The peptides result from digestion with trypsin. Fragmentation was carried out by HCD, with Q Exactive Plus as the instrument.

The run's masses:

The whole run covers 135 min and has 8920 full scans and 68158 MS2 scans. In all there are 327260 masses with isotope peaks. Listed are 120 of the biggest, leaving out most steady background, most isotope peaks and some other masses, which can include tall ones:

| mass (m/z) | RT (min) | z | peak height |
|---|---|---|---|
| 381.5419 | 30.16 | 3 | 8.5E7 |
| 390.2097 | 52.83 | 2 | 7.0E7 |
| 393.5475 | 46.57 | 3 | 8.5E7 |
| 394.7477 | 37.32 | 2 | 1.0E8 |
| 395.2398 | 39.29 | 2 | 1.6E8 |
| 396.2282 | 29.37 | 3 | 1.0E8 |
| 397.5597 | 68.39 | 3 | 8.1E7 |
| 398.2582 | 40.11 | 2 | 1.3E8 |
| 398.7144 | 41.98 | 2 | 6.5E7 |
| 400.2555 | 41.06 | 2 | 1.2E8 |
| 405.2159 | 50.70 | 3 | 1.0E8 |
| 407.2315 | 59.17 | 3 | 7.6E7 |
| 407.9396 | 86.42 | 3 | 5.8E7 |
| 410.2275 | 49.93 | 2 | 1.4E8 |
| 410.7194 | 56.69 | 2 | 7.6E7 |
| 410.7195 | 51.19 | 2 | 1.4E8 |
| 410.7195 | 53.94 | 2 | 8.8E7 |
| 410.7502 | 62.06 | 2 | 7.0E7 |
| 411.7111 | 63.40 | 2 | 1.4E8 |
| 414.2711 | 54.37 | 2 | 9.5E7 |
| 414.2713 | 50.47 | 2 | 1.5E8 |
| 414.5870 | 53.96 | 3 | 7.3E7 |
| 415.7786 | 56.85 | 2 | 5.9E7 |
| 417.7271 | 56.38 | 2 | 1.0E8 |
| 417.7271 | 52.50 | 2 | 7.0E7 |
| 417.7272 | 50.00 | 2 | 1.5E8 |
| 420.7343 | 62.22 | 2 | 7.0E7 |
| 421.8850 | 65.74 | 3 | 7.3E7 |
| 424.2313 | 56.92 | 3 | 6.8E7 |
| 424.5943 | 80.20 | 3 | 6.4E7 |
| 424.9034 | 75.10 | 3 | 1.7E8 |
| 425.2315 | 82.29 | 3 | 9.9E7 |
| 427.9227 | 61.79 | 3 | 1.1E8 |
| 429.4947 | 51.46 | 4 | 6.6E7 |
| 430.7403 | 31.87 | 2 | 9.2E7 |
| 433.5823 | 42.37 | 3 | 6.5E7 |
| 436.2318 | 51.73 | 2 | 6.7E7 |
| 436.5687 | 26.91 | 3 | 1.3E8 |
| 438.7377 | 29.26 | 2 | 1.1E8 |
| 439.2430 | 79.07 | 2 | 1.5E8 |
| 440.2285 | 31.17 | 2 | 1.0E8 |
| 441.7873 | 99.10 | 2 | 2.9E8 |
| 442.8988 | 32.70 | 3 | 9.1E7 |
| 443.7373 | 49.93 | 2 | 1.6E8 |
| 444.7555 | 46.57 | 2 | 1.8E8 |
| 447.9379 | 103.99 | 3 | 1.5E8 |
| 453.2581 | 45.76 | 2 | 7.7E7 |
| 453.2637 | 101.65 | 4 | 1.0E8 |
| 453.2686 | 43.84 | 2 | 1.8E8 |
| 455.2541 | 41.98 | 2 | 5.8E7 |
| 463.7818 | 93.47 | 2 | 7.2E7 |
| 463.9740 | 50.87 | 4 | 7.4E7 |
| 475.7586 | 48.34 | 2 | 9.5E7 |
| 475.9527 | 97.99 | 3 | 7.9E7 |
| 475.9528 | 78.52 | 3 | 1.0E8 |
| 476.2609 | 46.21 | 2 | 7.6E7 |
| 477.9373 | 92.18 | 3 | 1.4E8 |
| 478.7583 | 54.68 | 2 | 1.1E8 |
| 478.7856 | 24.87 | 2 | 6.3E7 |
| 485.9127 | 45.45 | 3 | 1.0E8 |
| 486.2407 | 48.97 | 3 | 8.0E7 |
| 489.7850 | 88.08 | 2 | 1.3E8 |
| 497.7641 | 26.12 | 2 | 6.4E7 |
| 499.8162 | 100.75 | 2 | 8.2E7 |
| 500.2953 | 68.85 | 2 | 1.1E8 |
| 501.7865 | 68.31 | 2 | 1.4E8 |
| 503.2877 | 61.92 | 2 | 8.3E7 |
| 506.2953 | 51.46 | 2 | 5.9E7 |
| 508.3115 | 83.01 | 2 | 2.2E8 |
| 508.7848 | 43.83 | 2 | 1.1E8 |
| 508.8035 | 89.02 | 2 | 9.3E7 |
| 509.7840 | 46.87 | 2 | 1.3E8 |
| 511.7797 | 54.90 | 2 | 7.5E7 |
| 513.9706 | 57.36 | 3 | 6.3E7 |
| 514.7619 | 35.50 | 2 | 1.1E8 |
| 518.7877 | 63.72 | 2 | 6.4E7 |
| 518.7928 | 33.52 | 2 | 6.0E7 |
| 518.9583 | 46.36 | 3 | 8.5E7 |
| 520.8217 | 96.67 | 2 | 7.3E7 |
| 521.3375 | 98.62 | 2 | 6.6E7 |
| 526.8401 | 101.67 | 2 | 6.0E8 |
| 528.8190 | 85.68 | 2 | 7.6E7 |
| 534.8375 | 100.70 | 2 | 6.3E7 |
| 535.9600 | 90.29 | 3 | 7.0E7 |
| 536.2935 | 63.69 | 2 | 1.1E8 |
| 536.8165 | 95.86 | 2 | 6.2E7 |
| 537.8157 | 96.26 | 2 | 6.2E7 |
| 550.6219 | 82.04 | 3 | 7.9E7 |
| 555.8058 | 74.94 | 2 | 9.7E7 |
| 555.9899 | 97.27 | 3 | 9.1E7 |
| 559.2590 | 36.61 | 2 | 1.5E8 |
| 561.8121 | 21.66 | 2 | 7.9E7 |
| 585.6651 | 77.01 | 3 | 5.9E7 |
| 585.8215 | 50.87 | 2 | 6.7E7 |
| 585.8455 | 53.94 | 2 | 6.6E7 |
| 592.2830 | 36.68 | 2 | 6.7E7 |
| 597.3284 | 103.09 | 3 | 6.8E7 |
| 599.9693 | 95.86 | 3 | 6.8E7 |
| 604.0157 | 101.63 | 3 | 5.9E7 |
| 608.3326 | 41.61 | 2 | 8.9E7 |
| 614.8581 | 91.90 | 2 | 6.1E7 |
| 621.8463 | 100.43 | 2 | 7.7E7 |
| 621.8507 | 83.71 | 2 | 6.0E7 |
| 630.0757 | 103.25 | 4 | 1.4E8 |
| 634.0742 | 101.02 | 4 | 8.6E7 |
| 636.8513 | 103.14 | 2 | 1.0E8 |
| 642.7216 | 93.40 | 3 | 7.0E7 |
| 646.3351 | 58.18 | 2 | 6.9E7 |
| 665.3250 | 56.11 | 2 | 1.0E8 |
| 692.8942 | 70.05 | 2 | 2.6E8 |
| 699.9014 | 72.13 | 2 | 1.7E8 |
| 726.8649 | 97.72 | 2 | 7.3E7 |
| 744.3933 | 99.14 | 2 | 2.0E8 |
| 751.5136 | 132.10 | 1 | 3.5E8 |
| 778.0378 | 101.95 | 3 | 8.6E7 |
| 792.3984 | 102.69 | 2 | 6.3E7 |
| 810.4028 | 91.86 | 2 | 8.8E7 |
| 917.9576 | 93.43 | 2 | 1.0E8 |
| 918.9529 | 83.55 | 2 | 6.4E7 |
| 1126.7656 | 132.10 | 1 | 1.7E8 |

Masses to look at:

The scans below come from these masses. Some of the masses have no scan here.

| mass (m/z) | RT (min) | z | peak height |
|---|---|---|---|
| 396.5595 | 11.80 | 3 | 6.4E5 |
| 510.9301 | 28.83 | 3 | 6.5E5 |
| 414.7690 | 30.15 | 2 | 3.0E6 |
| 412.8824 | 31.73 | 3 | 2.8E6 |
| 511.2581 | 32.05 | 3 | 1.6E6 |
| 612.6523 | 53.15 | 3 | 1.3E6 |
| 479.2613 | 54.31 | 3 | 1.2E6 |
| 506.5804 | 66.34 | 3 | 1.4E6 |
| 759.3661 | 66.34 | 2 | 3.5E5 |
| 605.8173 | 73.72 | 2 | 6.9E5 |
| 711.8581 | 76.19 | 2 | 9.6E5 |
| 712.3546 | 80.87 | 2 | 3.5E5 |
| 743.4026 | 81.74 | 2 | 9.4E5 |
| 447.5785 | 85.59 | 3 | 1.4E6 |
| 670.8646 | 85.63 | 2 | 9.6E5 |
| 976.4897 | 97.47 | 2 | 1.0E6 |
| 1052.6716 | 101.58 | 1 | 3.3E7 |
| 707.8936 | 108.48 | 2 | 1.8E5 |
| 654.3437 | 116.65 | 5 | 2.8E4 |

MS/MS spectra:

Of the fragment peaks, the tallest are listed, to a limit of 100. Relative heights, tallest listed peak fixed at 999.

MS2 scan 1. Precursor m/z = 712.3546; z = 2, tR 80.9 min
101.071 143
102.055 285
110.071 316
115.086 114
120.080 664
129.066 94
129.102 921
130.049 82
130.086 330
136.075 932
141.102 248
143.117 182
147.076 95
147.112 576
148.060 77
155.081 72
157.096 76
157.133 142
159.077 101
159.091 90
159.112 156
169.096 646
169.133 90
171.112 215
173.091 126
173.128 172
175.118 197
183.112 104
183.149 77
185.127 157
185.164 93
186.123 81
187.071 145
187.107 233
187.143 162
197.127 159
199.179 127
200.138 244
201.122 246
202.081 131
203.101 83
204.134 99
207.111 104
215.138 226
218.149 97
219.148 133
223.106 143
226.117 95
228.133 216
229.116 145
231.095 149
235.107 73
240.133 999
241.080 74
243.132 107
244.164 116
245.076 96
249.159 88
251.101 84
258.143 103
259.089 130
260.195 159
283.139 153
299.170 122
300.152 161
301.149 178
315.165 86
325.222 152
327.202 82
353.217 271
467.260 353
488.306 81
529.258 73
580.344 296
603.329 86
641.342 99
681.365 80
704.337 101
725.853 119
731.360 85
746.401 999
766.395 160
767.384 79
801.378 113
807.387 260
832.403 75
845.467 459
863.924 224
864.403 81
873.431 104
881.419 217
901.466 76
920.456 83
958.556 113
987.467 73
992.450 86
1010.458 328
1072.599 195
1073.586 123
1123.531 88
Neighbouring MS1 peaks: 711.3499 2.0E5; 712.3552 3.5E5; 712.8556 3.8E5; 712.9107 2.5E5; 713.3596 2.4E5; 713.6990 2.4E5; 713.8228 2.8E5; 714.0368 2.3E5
Assignments: {"y1 +K": 147.112, "y2 +L": 260.195, "y4 +EV": 488.306, "y5 +D": 603.329, "y6 +Y": 766.395, "y7 +N[+0.9840]": 881.419, "y8 +E": 1010.458, "y9 +L": 1123.531, "b2 +VS": 187.107, "b3 +N": 301.149, "y1-H2O": 129.102, "y1-NH3": 130.086, "y7-NH3": 864.403, "y8-H2O": 992.450, "b2-H2O": 169.096, "b3-H2O": 283.139, "a2": 159.112, "int SNL": 315.165, "immonium E": 102.055, "immonium Y": 136.075}
Ranking: {"VSNLEN[+0.9840]YDEVLK": "98%"}

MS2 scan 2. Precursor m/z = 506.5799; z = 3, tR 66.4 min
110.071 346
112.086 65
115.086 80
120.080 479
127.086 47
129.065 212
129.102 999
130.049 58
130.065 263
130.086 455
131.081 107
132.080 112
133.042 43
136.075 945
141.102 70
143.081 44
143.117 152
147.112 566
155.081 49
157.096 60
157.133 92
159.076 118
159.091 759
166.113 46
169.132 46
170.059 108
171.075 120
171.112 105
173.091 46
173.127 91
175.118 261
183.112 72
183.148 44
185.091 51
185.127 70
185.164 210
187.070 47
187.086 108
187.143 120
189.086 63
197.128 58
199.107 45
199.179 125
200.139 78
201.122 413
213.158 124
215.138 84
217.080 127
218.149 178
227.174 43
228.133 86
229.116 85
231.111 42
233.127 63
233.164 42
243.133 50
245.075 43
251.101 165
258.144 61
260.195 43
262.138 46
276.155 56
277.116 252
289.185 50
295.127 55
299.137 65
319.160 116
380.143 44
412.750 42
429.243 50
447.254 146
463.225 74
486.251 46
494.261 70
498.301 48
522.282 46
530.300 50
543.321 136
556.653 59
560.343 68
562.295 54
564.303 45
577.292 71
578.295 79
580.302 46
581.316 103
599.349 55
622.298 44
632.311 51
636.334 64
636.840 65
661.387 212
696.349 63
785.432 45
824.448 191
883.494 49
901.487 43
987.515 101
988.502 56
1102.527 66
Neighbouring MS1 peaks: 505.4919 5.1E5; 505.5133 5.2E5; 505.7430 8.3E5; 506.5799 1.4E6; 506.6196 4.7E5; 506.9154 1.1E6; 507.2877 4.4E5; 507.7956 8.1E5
Assignments: {"y1 +K": 147.112, "y2 +D": 262.138, "y3 +G": 319.160, "y4 +K": 447.254, "y5 +I": 560.343, "y6 +T": 661.387, "y7 +Y": 824.448, "y8 +Y": 987.515, "y8 2+": 494.261, "y9 +D": 1102.527, "b2 +GA": 129.065, "y1-H2O": 129.102, "y1-NH3": 130.086, "y4-H2O": 429.243, "int TDY": 380.143, "immonium Y": 136.075, "immonium W": 159.091}
Ranking: {"GAWTDYYTIKGDK": "99%"}

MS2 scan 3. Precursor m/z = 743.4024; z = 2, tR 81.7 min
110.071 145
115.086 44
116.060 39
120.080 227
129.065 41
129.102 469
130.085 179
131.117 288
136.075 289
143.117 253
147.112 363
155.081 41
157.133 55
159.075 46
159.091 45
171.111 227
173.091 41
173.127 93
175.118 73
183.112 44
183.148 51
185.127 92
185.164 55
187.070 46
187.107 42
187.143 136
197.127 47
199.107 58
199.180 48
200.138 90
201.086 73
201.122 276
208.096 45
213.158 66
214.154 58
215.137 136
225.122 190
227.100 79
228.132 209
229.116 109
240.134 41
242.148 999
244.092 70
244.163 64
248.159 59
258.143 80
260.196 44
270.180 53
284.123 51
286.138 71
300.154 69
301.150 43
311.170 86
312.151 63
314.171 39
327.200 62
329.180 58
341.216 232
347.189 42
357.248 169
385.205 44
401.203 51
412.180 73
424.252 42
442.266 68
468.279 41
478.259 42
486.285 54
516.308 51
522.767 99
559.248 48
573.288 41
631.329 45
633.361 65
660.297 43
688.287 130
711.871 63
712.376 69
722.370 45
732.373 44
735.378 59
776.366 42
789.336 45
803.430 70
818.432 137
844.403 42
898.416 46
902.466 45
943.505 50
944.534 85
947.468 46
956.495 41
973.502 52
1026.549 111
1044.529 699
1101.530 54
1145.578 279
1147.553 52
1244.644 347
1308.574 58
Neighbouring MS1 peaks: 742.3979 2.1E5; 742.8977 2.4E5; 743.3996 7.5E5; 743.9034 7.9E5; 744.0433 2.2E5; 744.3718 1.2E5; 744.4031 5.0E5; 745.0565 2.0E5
Assignments: {"y1 +K": 147.112, "y2 +I": 260.196, "y3 +P": 357.248, "y4 +E": 486.285, "y5 +F": 633.361, "y7 +GQ": 818.432, "y8 +E": 947.468, "y9 +P": 1044.529, "y9 2+": 522.767, "y10 +T": 1145.578, "y10 2+": 573.288, "y11 +V": 1244.644, "b2 +IQ": 242.148, "b3 +V": 341.216, "b4 +T": 442.266, "y1-H2O": 129.102, "y1-NH3": 130.085, "y4-H2O": 468.279, "y7-NH3 2+": 401.203, "b2-NH3": 225.122, "b4-H2O": 424.252, "a2": 214.154, "int EG-CO": 159.075, "int TP-CO": 171.111, "int VT-CO": 173.127, "int VT-H2O": 183.112, "int EG": 187.070, "int TP": 199.107, "int QV-CO": 200.138, "int VT": 201.122, "int PE": 227.100, "int QV": 228.132, "int PEG": 284.123, "int QVT-H2O": 311.170, "int QVT": 329.180, "int PEGQ": 412.180, "int PEGQF": 559.248, "int PEGQFE": 688.287, "immonium F": 120.080}
Ranking: {"IQVTPEGQFEPIK": "99%"}

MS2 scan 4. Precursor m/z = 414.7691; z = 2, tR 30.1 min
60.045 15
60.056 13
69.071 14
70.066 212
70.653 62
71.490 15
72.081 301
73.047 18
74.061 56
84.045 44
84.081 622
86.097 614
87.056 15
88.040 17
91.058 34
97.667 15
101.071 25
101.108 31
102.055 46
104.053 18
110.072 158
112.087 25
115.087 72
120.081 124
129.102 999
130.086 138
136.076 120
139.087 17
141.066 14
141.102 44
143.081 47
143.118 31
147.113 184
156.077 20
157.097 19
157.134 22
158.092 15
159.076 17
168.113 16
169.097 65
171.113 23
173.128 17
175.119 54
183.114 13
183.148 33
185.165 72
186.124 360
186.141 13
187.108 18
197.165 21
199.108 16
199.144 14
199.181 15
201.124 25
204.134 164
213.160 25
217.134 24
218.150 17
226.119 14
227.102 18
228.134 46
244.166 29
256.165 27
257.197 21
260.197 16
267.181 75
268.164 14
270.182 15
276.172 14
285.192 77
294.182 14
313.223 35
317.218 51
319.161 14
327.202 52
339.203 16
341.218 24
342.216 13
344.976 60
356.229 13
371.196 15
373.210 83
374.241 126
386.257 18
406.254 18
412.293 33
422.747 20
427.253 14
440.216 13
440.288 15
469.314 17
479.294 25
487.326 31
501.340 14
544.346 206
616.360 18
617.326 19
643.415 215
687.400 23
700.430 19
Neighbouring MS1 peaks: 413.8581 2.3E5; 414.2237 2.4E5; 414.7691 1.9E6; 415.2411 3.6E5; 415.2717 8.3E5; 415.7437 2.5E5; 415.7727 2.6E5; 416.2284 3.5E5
Assignments: {"y1 +K": 147.113, "y2 +G": 204.134, "y3 +L": 317.218, "y4 +G": 374.241, "y5 +I": 487.326, "y5 2+": 244.166, "y6 +G": 544.346, "y7 +V": 643.415, "y8 2+ +K": 386.257, "b2 +GK": 186.124, "b3 +V": 285.192, "b4 +G": 342.216, "y1-H2O": 129.102, "y1-NH3": 130.086, "y2-NH3": 187.108, "y4-H2O": 356.229, "b2-H2O": 168.113, "b2-NH3": 169.097, "b3-H2O": 267.181, "b3-NH3": 268.164, "a3": 257.197, "parent-NH3 2+": 406.254, "int GI-CO": 143.118, "int VG": 157.097, "int GI": 171.113, "int GIG": 228.134, "int VGI": 270.182, "int VGIG": 327.202, "int GIGL": 341.218, "immonium V": 72.081, "immonium K-NH3": 84.081, "immonium L/I": 86.097, "immonium K": 101.108}
Ranking: {"GKVGIGLGK": "99%"}

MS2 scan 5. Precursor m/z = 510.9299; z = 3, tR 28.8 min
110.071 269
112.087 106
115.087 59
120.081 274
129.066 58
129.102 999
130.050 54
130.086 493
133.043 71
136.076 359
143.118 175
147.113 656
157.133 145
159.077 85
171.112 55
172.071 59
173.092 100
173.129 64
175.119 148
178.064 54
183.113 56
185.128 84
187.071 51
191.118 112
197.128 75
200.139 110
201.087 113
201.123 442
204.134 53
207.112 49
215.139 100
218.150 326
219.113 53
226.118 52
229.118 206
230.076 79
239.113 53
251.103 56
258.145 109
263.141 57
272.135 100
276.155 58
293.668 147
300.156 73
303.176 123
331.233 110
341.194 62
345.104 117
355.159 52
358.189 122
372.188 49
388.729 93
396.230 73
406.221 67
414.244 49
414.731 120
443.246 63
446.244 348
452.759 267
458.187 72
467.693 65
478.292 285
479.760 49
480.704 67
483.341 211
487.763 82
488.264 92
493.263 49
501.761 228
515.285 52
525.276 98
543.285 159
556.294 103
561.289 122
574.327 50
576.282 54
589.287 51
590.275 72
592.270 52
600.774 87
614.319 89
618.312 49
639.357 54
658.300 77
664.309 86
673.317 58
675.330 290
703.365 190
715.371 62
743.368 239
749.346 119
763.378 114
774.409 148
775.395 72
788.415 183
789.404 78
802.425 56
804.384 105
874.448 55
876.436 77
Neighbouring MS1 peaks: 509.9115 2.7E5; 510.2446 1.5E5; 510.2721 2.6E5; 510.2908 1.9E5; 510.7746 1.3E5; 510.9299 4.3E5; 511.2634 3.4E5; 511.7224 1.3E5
Assignments: {"y1 +K": 147.113, "y2 +A": 218.150, "y3 +L": 331.233, "y5 +DD": 561.289, "y6 +N": 675.330, "y7 +L": 788.415, "b3 +RKE": 414.244, "b4 +E": 543.285, "b5 +A": 614.319, "b6 +E": 743.368, "b6 2+": 372.188, "b10 2+": 600.774, "y1-H2O": 129.102, "y1-NH3": 130.086, "y2-H2O": 200.139, "y2-NH3": 201.123, "y6-NH3": 658.300, "b3-H2O": 396.230, "b4-H2O": 525.276, "b4-H2O 2+": 263.141, "b10-NH3 2+": 592.270, "a6": 715.371, "int DLA": 300.156, "int NDD": 345.104, "int LNDD": 458.187, "immonium R-NH3": 112.087}
Ranking: {"RKEEAELNDDLAK": "99%"}

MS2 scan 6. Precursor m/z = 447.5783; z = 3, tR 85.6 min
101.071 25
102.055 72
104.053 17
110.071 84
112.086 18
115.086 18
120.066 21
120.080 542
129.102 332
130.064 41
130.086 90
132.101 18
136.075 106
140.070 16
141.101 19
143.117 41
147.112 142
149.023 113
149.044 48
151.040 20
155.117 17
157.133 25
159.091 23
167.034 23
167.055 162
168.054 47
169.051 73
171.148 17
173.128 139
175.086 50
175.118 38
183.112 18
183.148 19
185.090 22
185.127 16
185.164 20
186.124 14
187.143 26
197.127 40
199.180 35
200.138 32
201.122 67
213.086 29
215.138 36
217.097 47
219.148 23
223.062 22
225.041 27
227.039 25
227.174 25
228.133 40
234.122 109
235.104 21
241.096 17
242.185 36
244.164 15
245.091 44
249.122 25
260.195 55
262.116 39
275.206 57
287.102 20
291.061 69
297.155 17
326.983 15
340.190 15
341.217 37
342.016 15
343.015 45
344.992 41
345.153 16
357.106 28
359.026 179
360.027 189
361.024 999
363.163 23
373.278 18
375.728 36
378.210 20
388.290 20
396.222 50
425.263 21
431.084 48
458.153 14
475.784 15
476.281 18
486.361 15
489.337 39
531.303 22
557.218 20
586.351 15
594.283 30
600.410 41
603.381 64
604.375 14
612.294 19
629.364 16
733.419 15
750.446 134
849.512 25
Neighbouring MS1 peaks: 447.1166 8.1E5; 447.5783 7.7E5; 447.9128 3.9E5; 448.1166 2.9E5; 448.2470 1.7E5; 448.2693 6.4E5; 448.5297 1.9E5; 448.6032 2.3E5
Assignments: {"y1 +K": 147.112, "y2 +K": 275.206, "y3 +L": 388.290, "y4 +T": 489.337, "y5 +N": 603.381, "y6 +F": 750.446, "y6 2+": 375.728, "y7 +V": 849.512, "y7 2+": 425.263, "y8 2+ +T": 475.784, "b2 +NF": 262.116, "y1-H2O": 129.102, "y1-NH3": 130.086, "y5-NH3": 586.351, "y6-NH3": 733.419, "y9-H2O 2+": 531.303, "b2-NH3": 245.091, "a2": 234.122, "a3": 363.163, "immonium E": 102.055, "immonium F": 120.080, "y8 2+ M+1": 476.281}
Ranking: {"NFETVFNTLKK": "99%"}

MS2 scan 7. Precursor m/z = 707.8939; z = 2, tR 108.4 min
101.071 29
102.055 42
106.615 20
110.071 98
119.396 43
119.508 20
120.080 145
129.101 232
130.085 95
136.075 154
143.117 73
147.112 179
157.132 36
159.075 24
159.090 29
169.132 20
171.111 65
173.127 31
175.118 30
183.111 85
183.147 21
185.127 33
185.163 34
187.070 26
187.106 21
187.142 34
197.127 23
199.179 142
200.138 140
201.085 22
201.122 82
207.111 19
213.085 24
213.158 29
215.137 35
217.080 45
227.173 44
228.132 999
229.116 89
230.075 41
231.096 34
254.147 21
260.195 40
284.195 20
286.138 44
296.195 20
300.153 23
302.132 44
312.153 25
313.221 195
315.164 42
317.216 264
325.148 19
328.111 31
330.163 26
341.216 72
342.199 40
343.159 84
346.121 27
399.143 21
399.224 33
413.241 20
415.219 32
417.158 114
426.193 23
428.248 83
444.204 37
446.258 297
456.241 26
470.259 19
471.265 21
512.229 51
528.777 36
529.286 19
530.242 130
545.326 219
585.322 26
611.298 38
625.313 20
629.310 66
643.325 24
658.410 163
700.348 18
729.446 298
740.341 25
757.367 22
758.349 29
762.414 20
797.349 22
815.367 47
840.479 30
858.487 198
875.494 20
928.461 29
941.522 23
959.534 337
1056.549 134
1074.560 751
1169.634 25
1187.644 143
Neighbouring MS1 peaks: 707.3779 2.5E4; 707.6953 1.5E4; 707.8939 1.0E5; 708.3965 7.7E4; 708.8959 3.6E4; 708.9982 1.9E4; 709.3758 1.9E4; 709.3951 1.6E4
Assignments: {"y1 +K": 147.112, "y2 +L": 260.195, "y3 +G": 317.216, "y4 +E": 446.258, "y5 +V": 545.326, "y6 +L": 658.410, "y7 +A": 729.446, "y8 +E": 858.487, "y9 +T": 959.534, "y10 +D": 1074.560, "y11 +I": 1187.644, "b3 +GGL": 228.132, "b4 +I": 341.216, "b5 +D": 456.241, "b8 +TEA": 757.367, "y1-H2O": 129.101, "y1-NH3": 130.085, "y4-H2O": 428.248, "y8-H2O": 840.479, "y9-H2O": 941.522, "y9-H2O 2+": 471.265, "y10-H2O": 1056.549, "y10-H2O 2+": 528.777, "y11-H2O": 1169.634, "y11-H2O 2+": 585.322, "a3": 200.138, "a4": 313.221, "int GL-CO": 143.117, "int AL-CO": 157.132, "int EG-CO": 159.075, "int GL": 171.111, "int AL": 185.127, "int LV-CO": 185.163, "int EG": 187.070, "int LI-CO": 199.179, "int EA": 201.085, "int ID-CO": 201.122, "int TE-H2O": 213.085, "int LV": 213.158, "int DT": 217.080, "int LI": 227.173, "int ID": 229.116, "int TE": 231.096, "int GLI": 284.195, "int VEG": 286.138, "int EGL": 300.153, "int TEA": 302.132, "int IDT-H2O": 312.153, "int DTE-H2O": 328.111, "int IDT": 330.163, "int LID": 342.199, "int DTE": 346.121, "int GLID": 399.224, "int TEAL": 415.219, "int DTEA": 417.158, "immonium E": 102.055}
Ranking: {"GGLIDTEALVEGLK": "99%"}

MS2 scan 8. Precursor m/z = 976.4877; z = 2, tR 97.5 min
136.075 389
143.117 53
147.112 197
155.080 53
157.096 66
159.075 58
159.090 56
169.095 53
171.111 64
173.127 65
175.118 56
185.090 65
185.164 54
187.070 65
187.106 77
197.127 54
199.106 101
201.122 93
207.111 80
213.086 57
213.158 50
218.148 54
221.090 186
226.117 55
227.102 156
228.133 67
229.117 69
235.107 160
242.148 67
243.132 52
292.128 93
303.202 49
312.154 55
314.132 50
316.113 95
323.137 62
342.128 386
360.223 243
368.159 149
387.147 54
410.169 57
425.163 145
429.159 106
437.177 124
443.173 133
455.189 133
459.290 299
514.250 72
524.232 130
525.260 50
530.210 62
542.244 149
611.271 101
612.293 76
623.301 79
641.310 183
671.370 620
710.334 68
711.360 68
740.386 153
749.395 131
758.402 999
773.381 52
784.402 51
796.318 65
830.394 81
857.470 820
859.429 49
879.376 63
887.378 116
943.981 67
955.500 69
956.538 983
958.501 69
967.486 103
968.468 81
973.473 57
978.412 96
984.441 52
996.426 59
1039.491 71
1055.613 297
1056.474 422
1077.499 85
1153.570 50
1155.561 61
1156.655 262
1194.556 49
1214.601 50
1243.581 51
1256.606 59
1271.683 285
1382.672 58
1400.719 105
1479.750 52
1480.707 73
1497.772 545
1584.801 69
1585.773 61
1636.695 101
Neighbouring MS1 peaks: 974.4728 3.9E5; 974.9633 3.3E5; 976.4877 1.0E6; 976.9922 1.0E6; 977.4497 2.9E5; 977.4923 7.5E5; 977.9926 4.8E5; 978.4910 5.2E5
Assignments: {"y1 +K": 147.112, "y3 +GV": 303.202, "y4 +G": 360.223, "y5 +V": 459.290, "y7 +PD": 671.370, "y8 +S": 758.402, "y9 +V": 857.470, "y10 +V": 956.538, "y11 +V": 1055.613, "y12 +T": 1156.655, "y13 +D": 1271.683, "y14 +E": 1400.719, "y15 +P": 1497.772, "y15 2+": 749.395, "y16 +S": 1584.801, "b2 +YG": 221.090, "b3 +F": 368.159, "b4 +S": 455.189, "b7 +PED": 796.318, "b9 +TV": 996.426, "b11 +VV": 1194.556, "y8-H2O": 740.386, "y15-H2O": 1479.750, "y16-NH3 2+": 784.402, "b4-H2O": 437.177, "b9-H2O": 978.412, "parent-H2O 2+": 967.486, "int VG": 157.096, "int VS-H2O": 169.095, "int TV-CO": 173.127, "int SP": 185.090, "int VS": 187.106, "int PE-CO": 199.106, "int TV": 201.122, "int FS-CO": 207.111, "int PD": 213.086, "int PE": 227.102, "int FS": 235.107, "int GFS": 292.128, "int PDV": 312.154, "int SPE": 314.132, "int PED": 342.128, "int SPED": 429.159, "int PEDT": 443.173, "int PEDTV": 542.244, "int PEDTVV": 641.310, "immonium Y": 136.075}
Ranking: {"YGFSPEDTVVVSPDVGGVK": "99%"}

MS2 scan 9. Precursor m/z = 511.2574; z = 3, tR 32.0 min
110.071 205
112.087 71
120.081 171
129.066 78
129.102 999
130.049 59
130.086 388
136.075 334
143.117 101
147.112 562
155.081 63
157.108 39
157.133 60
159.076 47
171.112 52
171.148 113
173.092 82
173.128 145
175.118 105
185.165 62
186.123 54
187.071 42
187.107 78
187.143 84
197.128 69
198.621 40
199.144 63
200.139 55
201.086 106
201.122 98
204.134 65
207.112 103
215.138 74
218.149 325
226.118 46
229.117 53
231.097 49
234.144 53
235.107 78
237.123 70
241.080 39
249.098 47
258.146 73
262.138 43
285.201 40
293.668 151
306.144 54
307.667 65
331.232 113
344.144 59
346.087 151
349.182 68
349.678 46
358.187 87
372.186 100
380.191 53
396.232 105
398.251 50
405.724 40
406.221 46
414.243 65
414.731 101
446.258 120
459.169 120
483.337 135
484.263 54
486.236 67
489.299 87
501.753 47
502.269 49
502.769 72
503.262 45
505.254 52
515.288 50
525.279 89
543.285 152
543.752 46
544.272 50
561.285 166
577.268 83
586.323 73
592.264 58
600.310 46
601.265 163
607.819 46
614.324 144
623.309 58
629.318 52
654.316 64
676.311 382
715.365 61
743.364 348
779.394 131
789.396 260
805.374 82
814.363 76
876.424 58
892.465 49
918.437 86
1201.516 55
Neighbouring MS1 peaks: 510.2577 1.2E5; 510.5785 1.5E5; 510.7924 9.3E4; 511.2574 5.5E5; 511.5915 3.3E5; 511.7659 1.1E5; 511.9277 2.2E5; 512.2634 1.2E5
Against scan 5, the neutral mass is about 0.98 Da heavier. Shared peaks include that scan's b4, b5, b6, b6 2+, y1, y2, y3 and y5. Shifted by that mass, divided by the ion's charge: scan 5's b10 2+ to 601.265, y6 to 676.311, y7 to 789.396.
Assignments: {"y1 +K": 147.112, "y2 +A": 218.149, "y3 +L": 331.232, "y4 +D": 446.258, "y5 +D": 561.285, "y6 +N[+0.9840]": 676.311, "y7 +L": 789.396, "y8 +E": 918.437, "b2 +RK": 285.201, "b3 +E": 414.243, "b4 +E": 543.285, "b5 +A": 614.324, "b5 2+": 307.667, "b6 +E": 743.364, "b6 2+": 372.186, "b8 2+ +LN[+0.9840]": 486.236, "b9 2+ +D": 543.752, "b10 +D": 1201.516, "b10 2+": 601.265, "y1-H2O": 129.102, "y1-NH3": 130.086, "y2-H2O": 200.139, "y2-NH3": 201.122, "b3-H2O": 396.232, "b3-H2O 2+": 198.621, "b4-H2O": 525.279, "b10-H2O 2+": 592.264, "a4": 515.288, "a5": 586.323, "a6": 715.365, "parent-H2O 3+": 505.254, "int LN[+0.9840]D": 344.144, "int N[+0.9840]DD": 346.087, "int EEAE": 459.169, "immonium R-NH3": 112.087}
Ranking: {"RKEEAELN[+0.9840]DDLAK": "99%"}

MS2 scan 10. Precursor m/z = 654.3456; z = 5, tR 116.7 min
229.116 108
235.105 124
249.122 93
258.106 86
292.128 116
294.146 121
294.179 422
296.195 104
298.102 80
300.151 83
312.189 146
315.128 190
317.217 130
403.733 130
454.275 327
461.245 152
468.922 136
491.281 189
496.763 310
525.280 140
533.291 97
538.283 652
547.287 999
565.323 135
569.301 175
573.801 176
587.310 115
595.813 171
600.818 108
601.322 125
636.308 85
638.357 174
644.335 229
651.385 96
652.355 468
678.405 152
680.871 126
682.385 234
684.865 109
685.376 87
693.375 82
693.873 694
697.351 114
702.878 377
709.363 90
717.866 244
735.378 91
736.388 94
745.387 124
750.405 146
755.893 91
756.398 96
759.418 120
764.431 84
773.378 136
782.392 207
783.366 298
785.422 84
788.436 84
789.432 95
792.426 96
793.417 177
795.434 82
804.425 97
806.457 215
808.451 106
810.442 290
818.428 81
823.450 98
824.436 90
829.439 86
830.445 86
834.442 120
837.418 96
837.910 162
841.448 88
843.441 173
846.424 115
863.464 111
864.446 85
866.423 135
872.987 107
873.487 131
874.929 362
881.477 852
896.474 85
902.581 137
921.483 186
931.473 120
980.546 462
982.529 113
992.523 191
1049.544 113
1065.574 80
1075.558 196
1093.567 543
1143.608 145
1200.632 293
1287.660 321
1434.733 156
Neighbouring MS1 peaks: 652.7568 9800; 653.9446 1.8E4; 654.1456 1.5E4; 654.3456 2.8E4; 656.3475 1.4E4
Assignments: {"y3 +GLK": 317.217, "y4 +H": 454.275, "y5 +D": 569.301, "y6 +L": 682.385, "y7 +Q": 810.442, "y8 +A": 881.477, "y9 +V": 980.546, "y10 +Y": 1143.608, "y11 +G": 1200.632, "y11 2+": 600.818, "y12 +S": 1287.660, "y12 2+": 644.335, "y13 +F": 1434.733, "y13 2+": 717.866, "y14 2+ +E": 782.392, "y15 2+ +Q": 846.424, "y16 2+ +G": 874.929, "y17 2+ +L": 931.473, "b5": 565.323, "b6 +L": 678.405, "b7 +Q": 806.457, "b7 2+": 403.733, "b8 +D": 921.483, "b8 2+": 461.245, "b9 +A": 992.523, "b9 2+": 496.763, "b10 +T": 1093.567, "b10 2+": 547.287, "b11 2+ +P": 595.813, "b12 2+ +L": 652.355, "b13 2+ +T": 702.878, "b13 3+": 468.922, "b14 2+ +L": 759.418, "y7-H2O": 792.426, "y7-NH3": 793.417, "y8-H2O": 863.464, "y8-NH3": 864.446, "y14-H2O 2+": 773.378, "y15-H2O 2+": 837.418, "y15-NH3 2+": 837.910, "y16-NH3 2+": 866.423, "b7-NH3": 789.432, "b10-H2O": 1075.558, "b10-H2O 2+": 538.283, "b13-H2O 2+": 693.873, "b16-NH3 2+": 843.441, "a10": 1065.574, "int LD": 229.116, "int FS": 235.105, "int QE": 258.106, "int FSG": 292.128, "int TPL-H2O": 294.179, "int TPL": 312.189, "int QDA": 315.128, "y11 2+ M+1": 601.322}
Ranking: {"IGRTHLQDATPLTLGQEFSGYVAQLDHGLK at M+2": "99%"}

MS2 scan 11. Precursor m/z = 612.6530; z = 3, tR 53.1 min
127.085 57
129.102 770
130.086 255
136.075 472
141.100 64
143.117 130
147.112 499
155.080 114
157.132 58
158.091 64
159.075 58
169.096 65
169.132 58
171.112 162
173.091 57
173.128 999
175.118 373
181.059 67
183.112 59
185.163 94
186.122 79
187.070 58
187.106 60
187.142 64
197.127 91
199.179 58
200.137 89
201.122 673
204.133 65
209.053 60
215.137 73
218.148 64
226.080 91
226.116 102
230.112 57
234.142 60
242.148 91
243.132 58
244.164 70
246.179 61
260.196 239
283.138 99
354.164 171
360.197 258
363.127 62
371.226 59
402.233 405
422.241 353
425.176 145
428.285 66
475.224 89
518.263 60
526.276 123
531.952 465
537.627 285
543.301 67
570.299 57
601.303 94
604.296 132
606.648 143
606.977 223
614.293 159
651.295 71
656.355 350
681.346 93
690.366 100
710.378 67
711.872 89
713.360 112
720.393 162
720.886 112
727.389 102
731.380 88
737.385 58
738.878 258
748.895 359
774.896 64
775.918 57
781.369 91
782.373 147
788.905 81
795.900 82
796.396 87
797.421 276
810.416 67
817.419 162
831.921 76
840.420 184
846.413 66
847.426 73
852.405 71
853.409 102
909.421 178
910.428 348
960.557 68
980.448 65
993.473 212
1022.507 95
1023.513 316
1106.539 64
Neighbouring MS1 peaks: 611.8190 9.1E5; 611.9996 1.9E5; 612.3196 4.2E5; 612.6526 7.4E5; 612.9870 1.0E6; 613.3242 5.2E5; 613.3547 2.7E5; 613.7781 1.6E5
Assignments: {"y1 +R": 175.118, "y3 +NA": 360.197, "y4 +D": 475.224, "y7 2+ +LVR": 422.241, "y9 2+ +LE": 543.301, "y14 3+": 537.627, "b2 +[-17.0265]-QN": 226.080, "b9": 993.473, "b13 2+": 738.878, "b14 2+ +N": 795.900, "y1-NH3": 158.091, "y5-NH3": 614.293, "y6-NH3": 713.360, "y11-NH3 2+": 656.355, "y12-NH3 2+": 720.393, "y13-NH3 2+": 748.895, "y14-NH3 2+": 797.421, "b2-NH3": 209.053, "b4-NH3": 363.127, "b8-H2O": 846.413, "parent-H2O 3+": 606.648, "parent-NH3 3+": 606.977, "int PGQ": 283.138, "b14 2+ M+1": 796.396}
Ranking: {"[-17.0265]-QNPGQSRLELVRDNAR": "85%"}

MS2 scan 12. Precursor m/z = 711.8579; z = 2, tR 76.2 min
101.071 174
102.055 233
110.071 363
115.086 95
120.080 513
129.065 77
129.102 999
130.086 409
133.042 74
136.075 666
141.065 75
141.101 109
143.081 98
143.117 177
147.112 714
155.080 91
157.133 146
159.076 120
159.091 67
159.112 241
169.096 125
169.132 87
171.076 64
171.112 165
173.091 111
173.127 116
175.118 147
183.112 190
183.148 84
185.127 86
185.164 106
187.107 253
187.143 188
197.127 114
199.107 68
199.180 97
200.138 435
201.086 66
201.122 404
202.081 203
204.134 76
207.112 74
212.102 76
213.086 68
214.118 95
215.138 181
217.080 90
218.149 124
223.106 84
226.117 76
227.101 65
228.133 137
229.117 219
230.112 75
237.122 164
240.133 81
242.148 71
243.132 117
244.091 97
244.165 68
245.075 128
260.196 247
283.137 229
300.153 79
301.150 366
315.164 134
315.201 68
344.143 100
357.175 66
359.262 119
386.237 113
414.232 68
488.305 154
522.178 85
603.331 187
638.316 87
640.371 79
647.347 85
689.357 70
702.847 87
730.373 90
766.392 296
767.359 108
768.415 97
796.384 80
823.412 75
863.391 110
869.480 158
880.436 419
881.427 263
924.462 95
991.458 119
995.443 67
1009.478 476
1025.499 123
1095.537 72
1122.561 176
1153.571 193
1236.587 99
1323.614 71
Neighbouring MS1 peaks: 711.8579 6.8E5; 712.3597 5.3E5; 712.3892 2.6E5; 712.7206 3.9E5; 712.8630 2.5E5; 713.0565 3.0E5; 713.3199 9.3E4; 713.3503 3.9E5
Against scan 1, the neutral mass is about 0.99 Da lighter. Recurring here: that scan's b2, b3, y1, y2, y4, y5 and y6. Moved by the same mass: scan 1's y7 to 880.436, y8 to 1009.478, y9 to 1122.561.
Assignments: {"y1 +K": 147.112, "y2 +L": 260.196, "y3 +V": 359.262, "y4 +E": 488.305, "y5 +D": 603.331, "y6 +Y": 766.392, "y7 +N": 880.436, "y8 +E": 1009.478, "y9 +L": 1122.561, "b2 +VS": 187.107, "b3 +N": 301.150, "b4 +L": 414.232, "y1-H2O": 129.102, "y1-NH3": 130.086, "y8-H2O": 991.458, "b2-H2O": 169.096, "b3-H2O": 283.137, "a2": 159.112, "a4": 386.237, "parent-H2O 2+": 702.847, "int SNL": 315.164, "int DEV": 344.143, "int NLE": 357.175, "int ENYD": 522.178, "immonium E": 102.055, "immonium Y": 136.075}
Ranking: {"VSNLENYDEVLK": "99%"}

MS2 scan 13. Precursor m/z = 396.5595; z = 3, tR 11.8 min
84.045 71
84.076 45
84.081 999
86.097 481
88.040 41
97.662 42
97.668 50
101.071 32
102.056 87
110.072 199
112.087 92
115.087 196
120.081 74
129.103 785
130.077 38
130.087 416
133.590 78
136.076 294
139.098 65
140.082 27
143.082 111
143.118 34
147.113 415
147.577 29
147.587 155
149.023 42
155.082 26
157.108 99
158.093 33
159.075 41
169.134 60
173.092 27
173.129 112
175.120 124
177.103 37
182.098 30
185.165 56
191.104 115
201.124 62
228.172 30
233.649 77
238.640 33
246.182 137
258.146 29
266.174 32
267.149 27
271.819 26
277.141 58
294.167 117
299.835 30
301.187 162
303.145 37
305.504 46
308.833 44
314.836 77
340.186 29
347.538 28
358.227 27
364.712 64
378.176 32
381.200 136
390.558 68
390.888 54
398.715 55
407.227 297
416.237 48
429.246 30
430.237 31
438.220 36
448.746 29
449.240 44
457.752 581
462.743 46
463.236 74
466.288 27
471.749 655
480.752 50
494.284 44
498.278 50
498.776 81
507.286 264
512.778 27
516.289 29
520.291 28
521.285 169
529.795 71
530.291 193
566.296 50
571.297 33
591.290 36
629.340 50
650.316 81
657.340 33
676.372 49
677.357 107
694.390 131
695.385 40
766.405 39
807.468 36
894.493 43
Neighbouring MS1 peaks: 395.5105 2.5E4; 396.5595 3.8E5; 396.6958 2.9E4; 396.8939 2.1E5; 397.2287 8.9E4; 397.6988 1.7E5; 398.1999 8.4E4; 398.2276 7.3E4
Assignments: {"y1 +K": 147.113, "y2 +V": 246.182, "y5 +YRE": 694.390, "y6 +L": 807.468, "y8 2+ +HS": 516.289, "b2 +RH": 294.167, "b2 2+": 147.587, "b3 +S": 381.200, "b3 2+": 191.104, "b4 +L": 494.284, "b5 +Y": 657.340, "b6 2+ +R": 407.227, "b7 2+ +E": 471.749, "b8 2+ +V": 521.285, "y1-H2O": 129.103, "y1-NH3": 130.087, "y2-H2O": 228.172, "y5-H2O": 676.372, "y5-NH3": 677.357, "y8-H2O 2+": 507.286, "b2-NH3": 277.141, "b3-H2O 2+": 182.098, "b4-H2O 2+": 238.640, "b6-NH3 2+": 398.715, "b7-H2O 2+": 462.743, "b7-NH3 2+": 463.236, "a2": 266.174, "a4": 466.288, "parent-H2O 3+": 390.558, "parent-NH3 3+": 390.888, "int SL-CO": 173.129, "int SL": 201.124, "int SLYR": 520.291, "immonium E-H2O": 84.045, "immonium K-NH3": 84.081, "immonium L/I": 86.097, "immonium E": 102.056, "immonium H": 110.072, "immonium R-NH3": 112.087, "immonium Y": 136.076}
Ranking: {"RHSLYREVK": "99%"}

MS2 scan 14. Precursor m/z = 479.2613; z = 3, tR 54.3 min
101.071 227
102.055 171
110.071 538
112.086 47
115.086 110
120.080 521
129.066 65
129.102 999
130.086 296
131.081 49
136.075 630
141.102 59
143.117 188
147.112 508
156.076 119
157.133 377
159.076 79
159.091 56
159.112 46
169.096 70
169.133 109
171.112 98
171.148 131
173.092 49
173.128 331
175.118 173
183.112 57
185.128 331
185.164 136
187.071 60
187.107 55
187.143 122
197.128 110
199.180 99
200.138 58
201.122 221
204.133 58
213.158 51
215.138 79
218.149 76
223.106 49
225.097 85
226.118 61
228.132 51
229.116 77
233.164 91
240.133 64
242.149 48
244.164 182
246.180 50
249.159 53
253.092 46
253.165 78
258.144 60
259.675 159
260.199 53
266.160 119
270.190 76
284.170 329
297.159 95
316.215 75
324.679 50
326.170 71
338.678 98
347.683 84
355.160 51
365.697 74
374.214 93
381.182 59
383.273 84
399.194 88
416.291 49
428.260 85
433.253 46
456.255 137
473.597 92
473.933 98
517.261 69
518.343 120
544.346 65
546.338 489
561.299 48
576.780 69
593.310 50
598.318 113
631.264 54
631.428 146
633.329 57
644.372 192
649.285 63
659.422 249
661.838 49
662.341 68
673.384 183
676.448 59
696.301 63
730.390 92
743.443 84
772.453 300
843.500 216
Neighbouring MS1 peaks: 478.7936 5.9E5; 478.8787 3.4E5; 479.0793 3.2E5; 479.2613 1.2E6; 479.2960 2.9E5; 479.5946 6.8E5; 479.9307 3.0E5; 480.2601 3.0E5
Assignments: {"y1 +K": 147.112, "y2 +H": 284.170, "y3 +D": 399.194, "y5 +SY": 649.285, "y10 2+": 661.838, "b2 +IR": 270.190, "b3 +I": 383.273, "b4 +Y": 546.338, "b5 +L": 659.422, "y1-H2O": 129.102, "y1-NH3": 130.086, "y2-H2O": 266.160, "y3-H2O": 381.182, "b2-NH3": 253.165, "a4": 518.343, "a5": 631.428, "int RIY": 433.253, "immonium Q": 101.071, "immonium H": 110.071, "immonium R-NH3": 112.086, "immonium Y": 136.075, "y10 2+ M+1": 662.341}
Ranking: {"IRIYLQSYDHK": "99%"}

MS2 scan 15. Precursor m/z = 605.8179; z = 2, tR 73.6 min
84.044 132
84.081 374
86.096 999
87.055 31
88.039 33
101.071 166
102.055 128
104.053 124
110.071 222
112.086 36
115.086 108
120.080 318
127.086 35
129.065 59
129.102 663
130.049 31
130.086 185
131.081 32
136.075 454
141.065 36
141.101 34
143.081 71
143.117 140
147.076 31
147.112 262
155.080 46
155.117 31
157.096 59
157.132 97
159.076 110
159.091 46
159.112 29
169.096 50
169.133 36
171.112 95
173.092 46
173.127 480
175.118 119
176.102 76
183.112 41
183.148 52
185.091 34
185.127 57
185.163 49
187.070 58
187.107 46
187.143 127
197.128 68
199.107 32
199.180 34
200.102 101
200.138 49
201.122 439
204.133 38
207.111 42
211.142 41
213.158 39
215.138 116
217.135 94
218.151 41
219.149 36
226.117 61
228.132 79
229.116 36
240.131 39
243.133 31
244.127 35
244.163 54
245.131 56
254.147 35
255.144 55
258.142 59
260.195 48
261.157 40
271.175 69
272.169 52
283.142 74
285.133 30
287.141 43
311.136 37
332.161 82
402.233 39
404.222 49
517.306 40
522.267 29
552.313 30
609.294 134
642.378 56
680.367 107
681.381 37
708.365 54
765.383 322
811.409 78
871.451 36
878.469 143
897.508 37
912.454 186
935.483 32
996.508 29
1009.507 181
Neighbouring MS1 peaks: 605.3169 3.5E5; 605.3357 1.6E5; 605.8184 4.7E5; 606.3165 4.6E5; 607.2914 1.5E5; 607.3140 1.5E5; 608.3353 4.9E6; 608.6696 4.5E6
Assignments: {"y1 +R": 175.118, "y2 +P": 272.169, "y4 +YS": 522.267, "y5 +S": 609.294, "y6 +V": 708.365, "y7 +G": 765.383, "y8 +L": 878.469, "y9 +M": 1009.507, "b2 +TV": 201.122, "b3 +M": 332.161, "y2-NH3": 255.144, "b2-H2O": 183.112, "a2": 173.127, "int GVS-H2O": 226.117, "int GVS": 244.127, "immonium L/I": 86.096, "immonium M": 104.053, "immonium R-NH3": 112.086, "immonium Y": 136.075}
Ranking: {"TVMLGVSYSPR at M+1": "99%"}

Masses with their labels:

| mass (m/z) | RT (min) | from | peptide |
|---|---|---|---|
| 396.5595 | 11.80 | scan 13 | RHSLYREVK |
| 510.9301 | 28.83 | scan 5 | RKEEAELNDDLAK |
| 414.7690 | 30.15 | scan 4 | GKVGIGLGK |
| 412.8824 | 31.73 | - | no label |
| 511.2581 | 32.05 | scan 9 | RKEEAELN[+0.9840]DDLAK |
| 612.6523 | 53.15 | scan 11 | [-17.0265]-QNPGQSRLELVRDNAR |
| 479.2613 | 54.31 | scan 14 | IRIYLQSYDHK |
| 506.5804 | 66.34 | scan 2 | GAWTDYYTIKGDK |
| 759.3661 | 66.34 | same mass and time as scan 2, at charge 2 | GAWTDYYTIKGDK |
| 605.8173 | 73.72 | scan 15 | TVMLGVSYSPR at M+1 |
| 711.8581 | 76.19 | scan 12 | VSNLENYDEVLK |
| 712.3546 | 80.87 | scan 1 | VSNLEN[+0.9840]YDEVLK |
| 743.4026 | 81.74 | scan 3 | IQVTPEGQFEPIK |
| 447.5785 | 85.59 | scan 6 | NFETVFNTLKK |
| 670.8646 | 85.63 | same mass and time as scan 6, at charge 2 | NFETVFNTLKK |
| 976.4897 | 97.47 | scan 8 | YGFSPEDTVVVSPDVGGVK |
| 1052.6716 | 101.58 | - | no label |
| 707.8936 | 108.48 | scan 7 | GGLIDTEALVEGLK |
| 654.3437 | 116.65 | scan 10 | IGRTHLQDATPLTLGQEFSGYVAQLDHGLK at M+2 |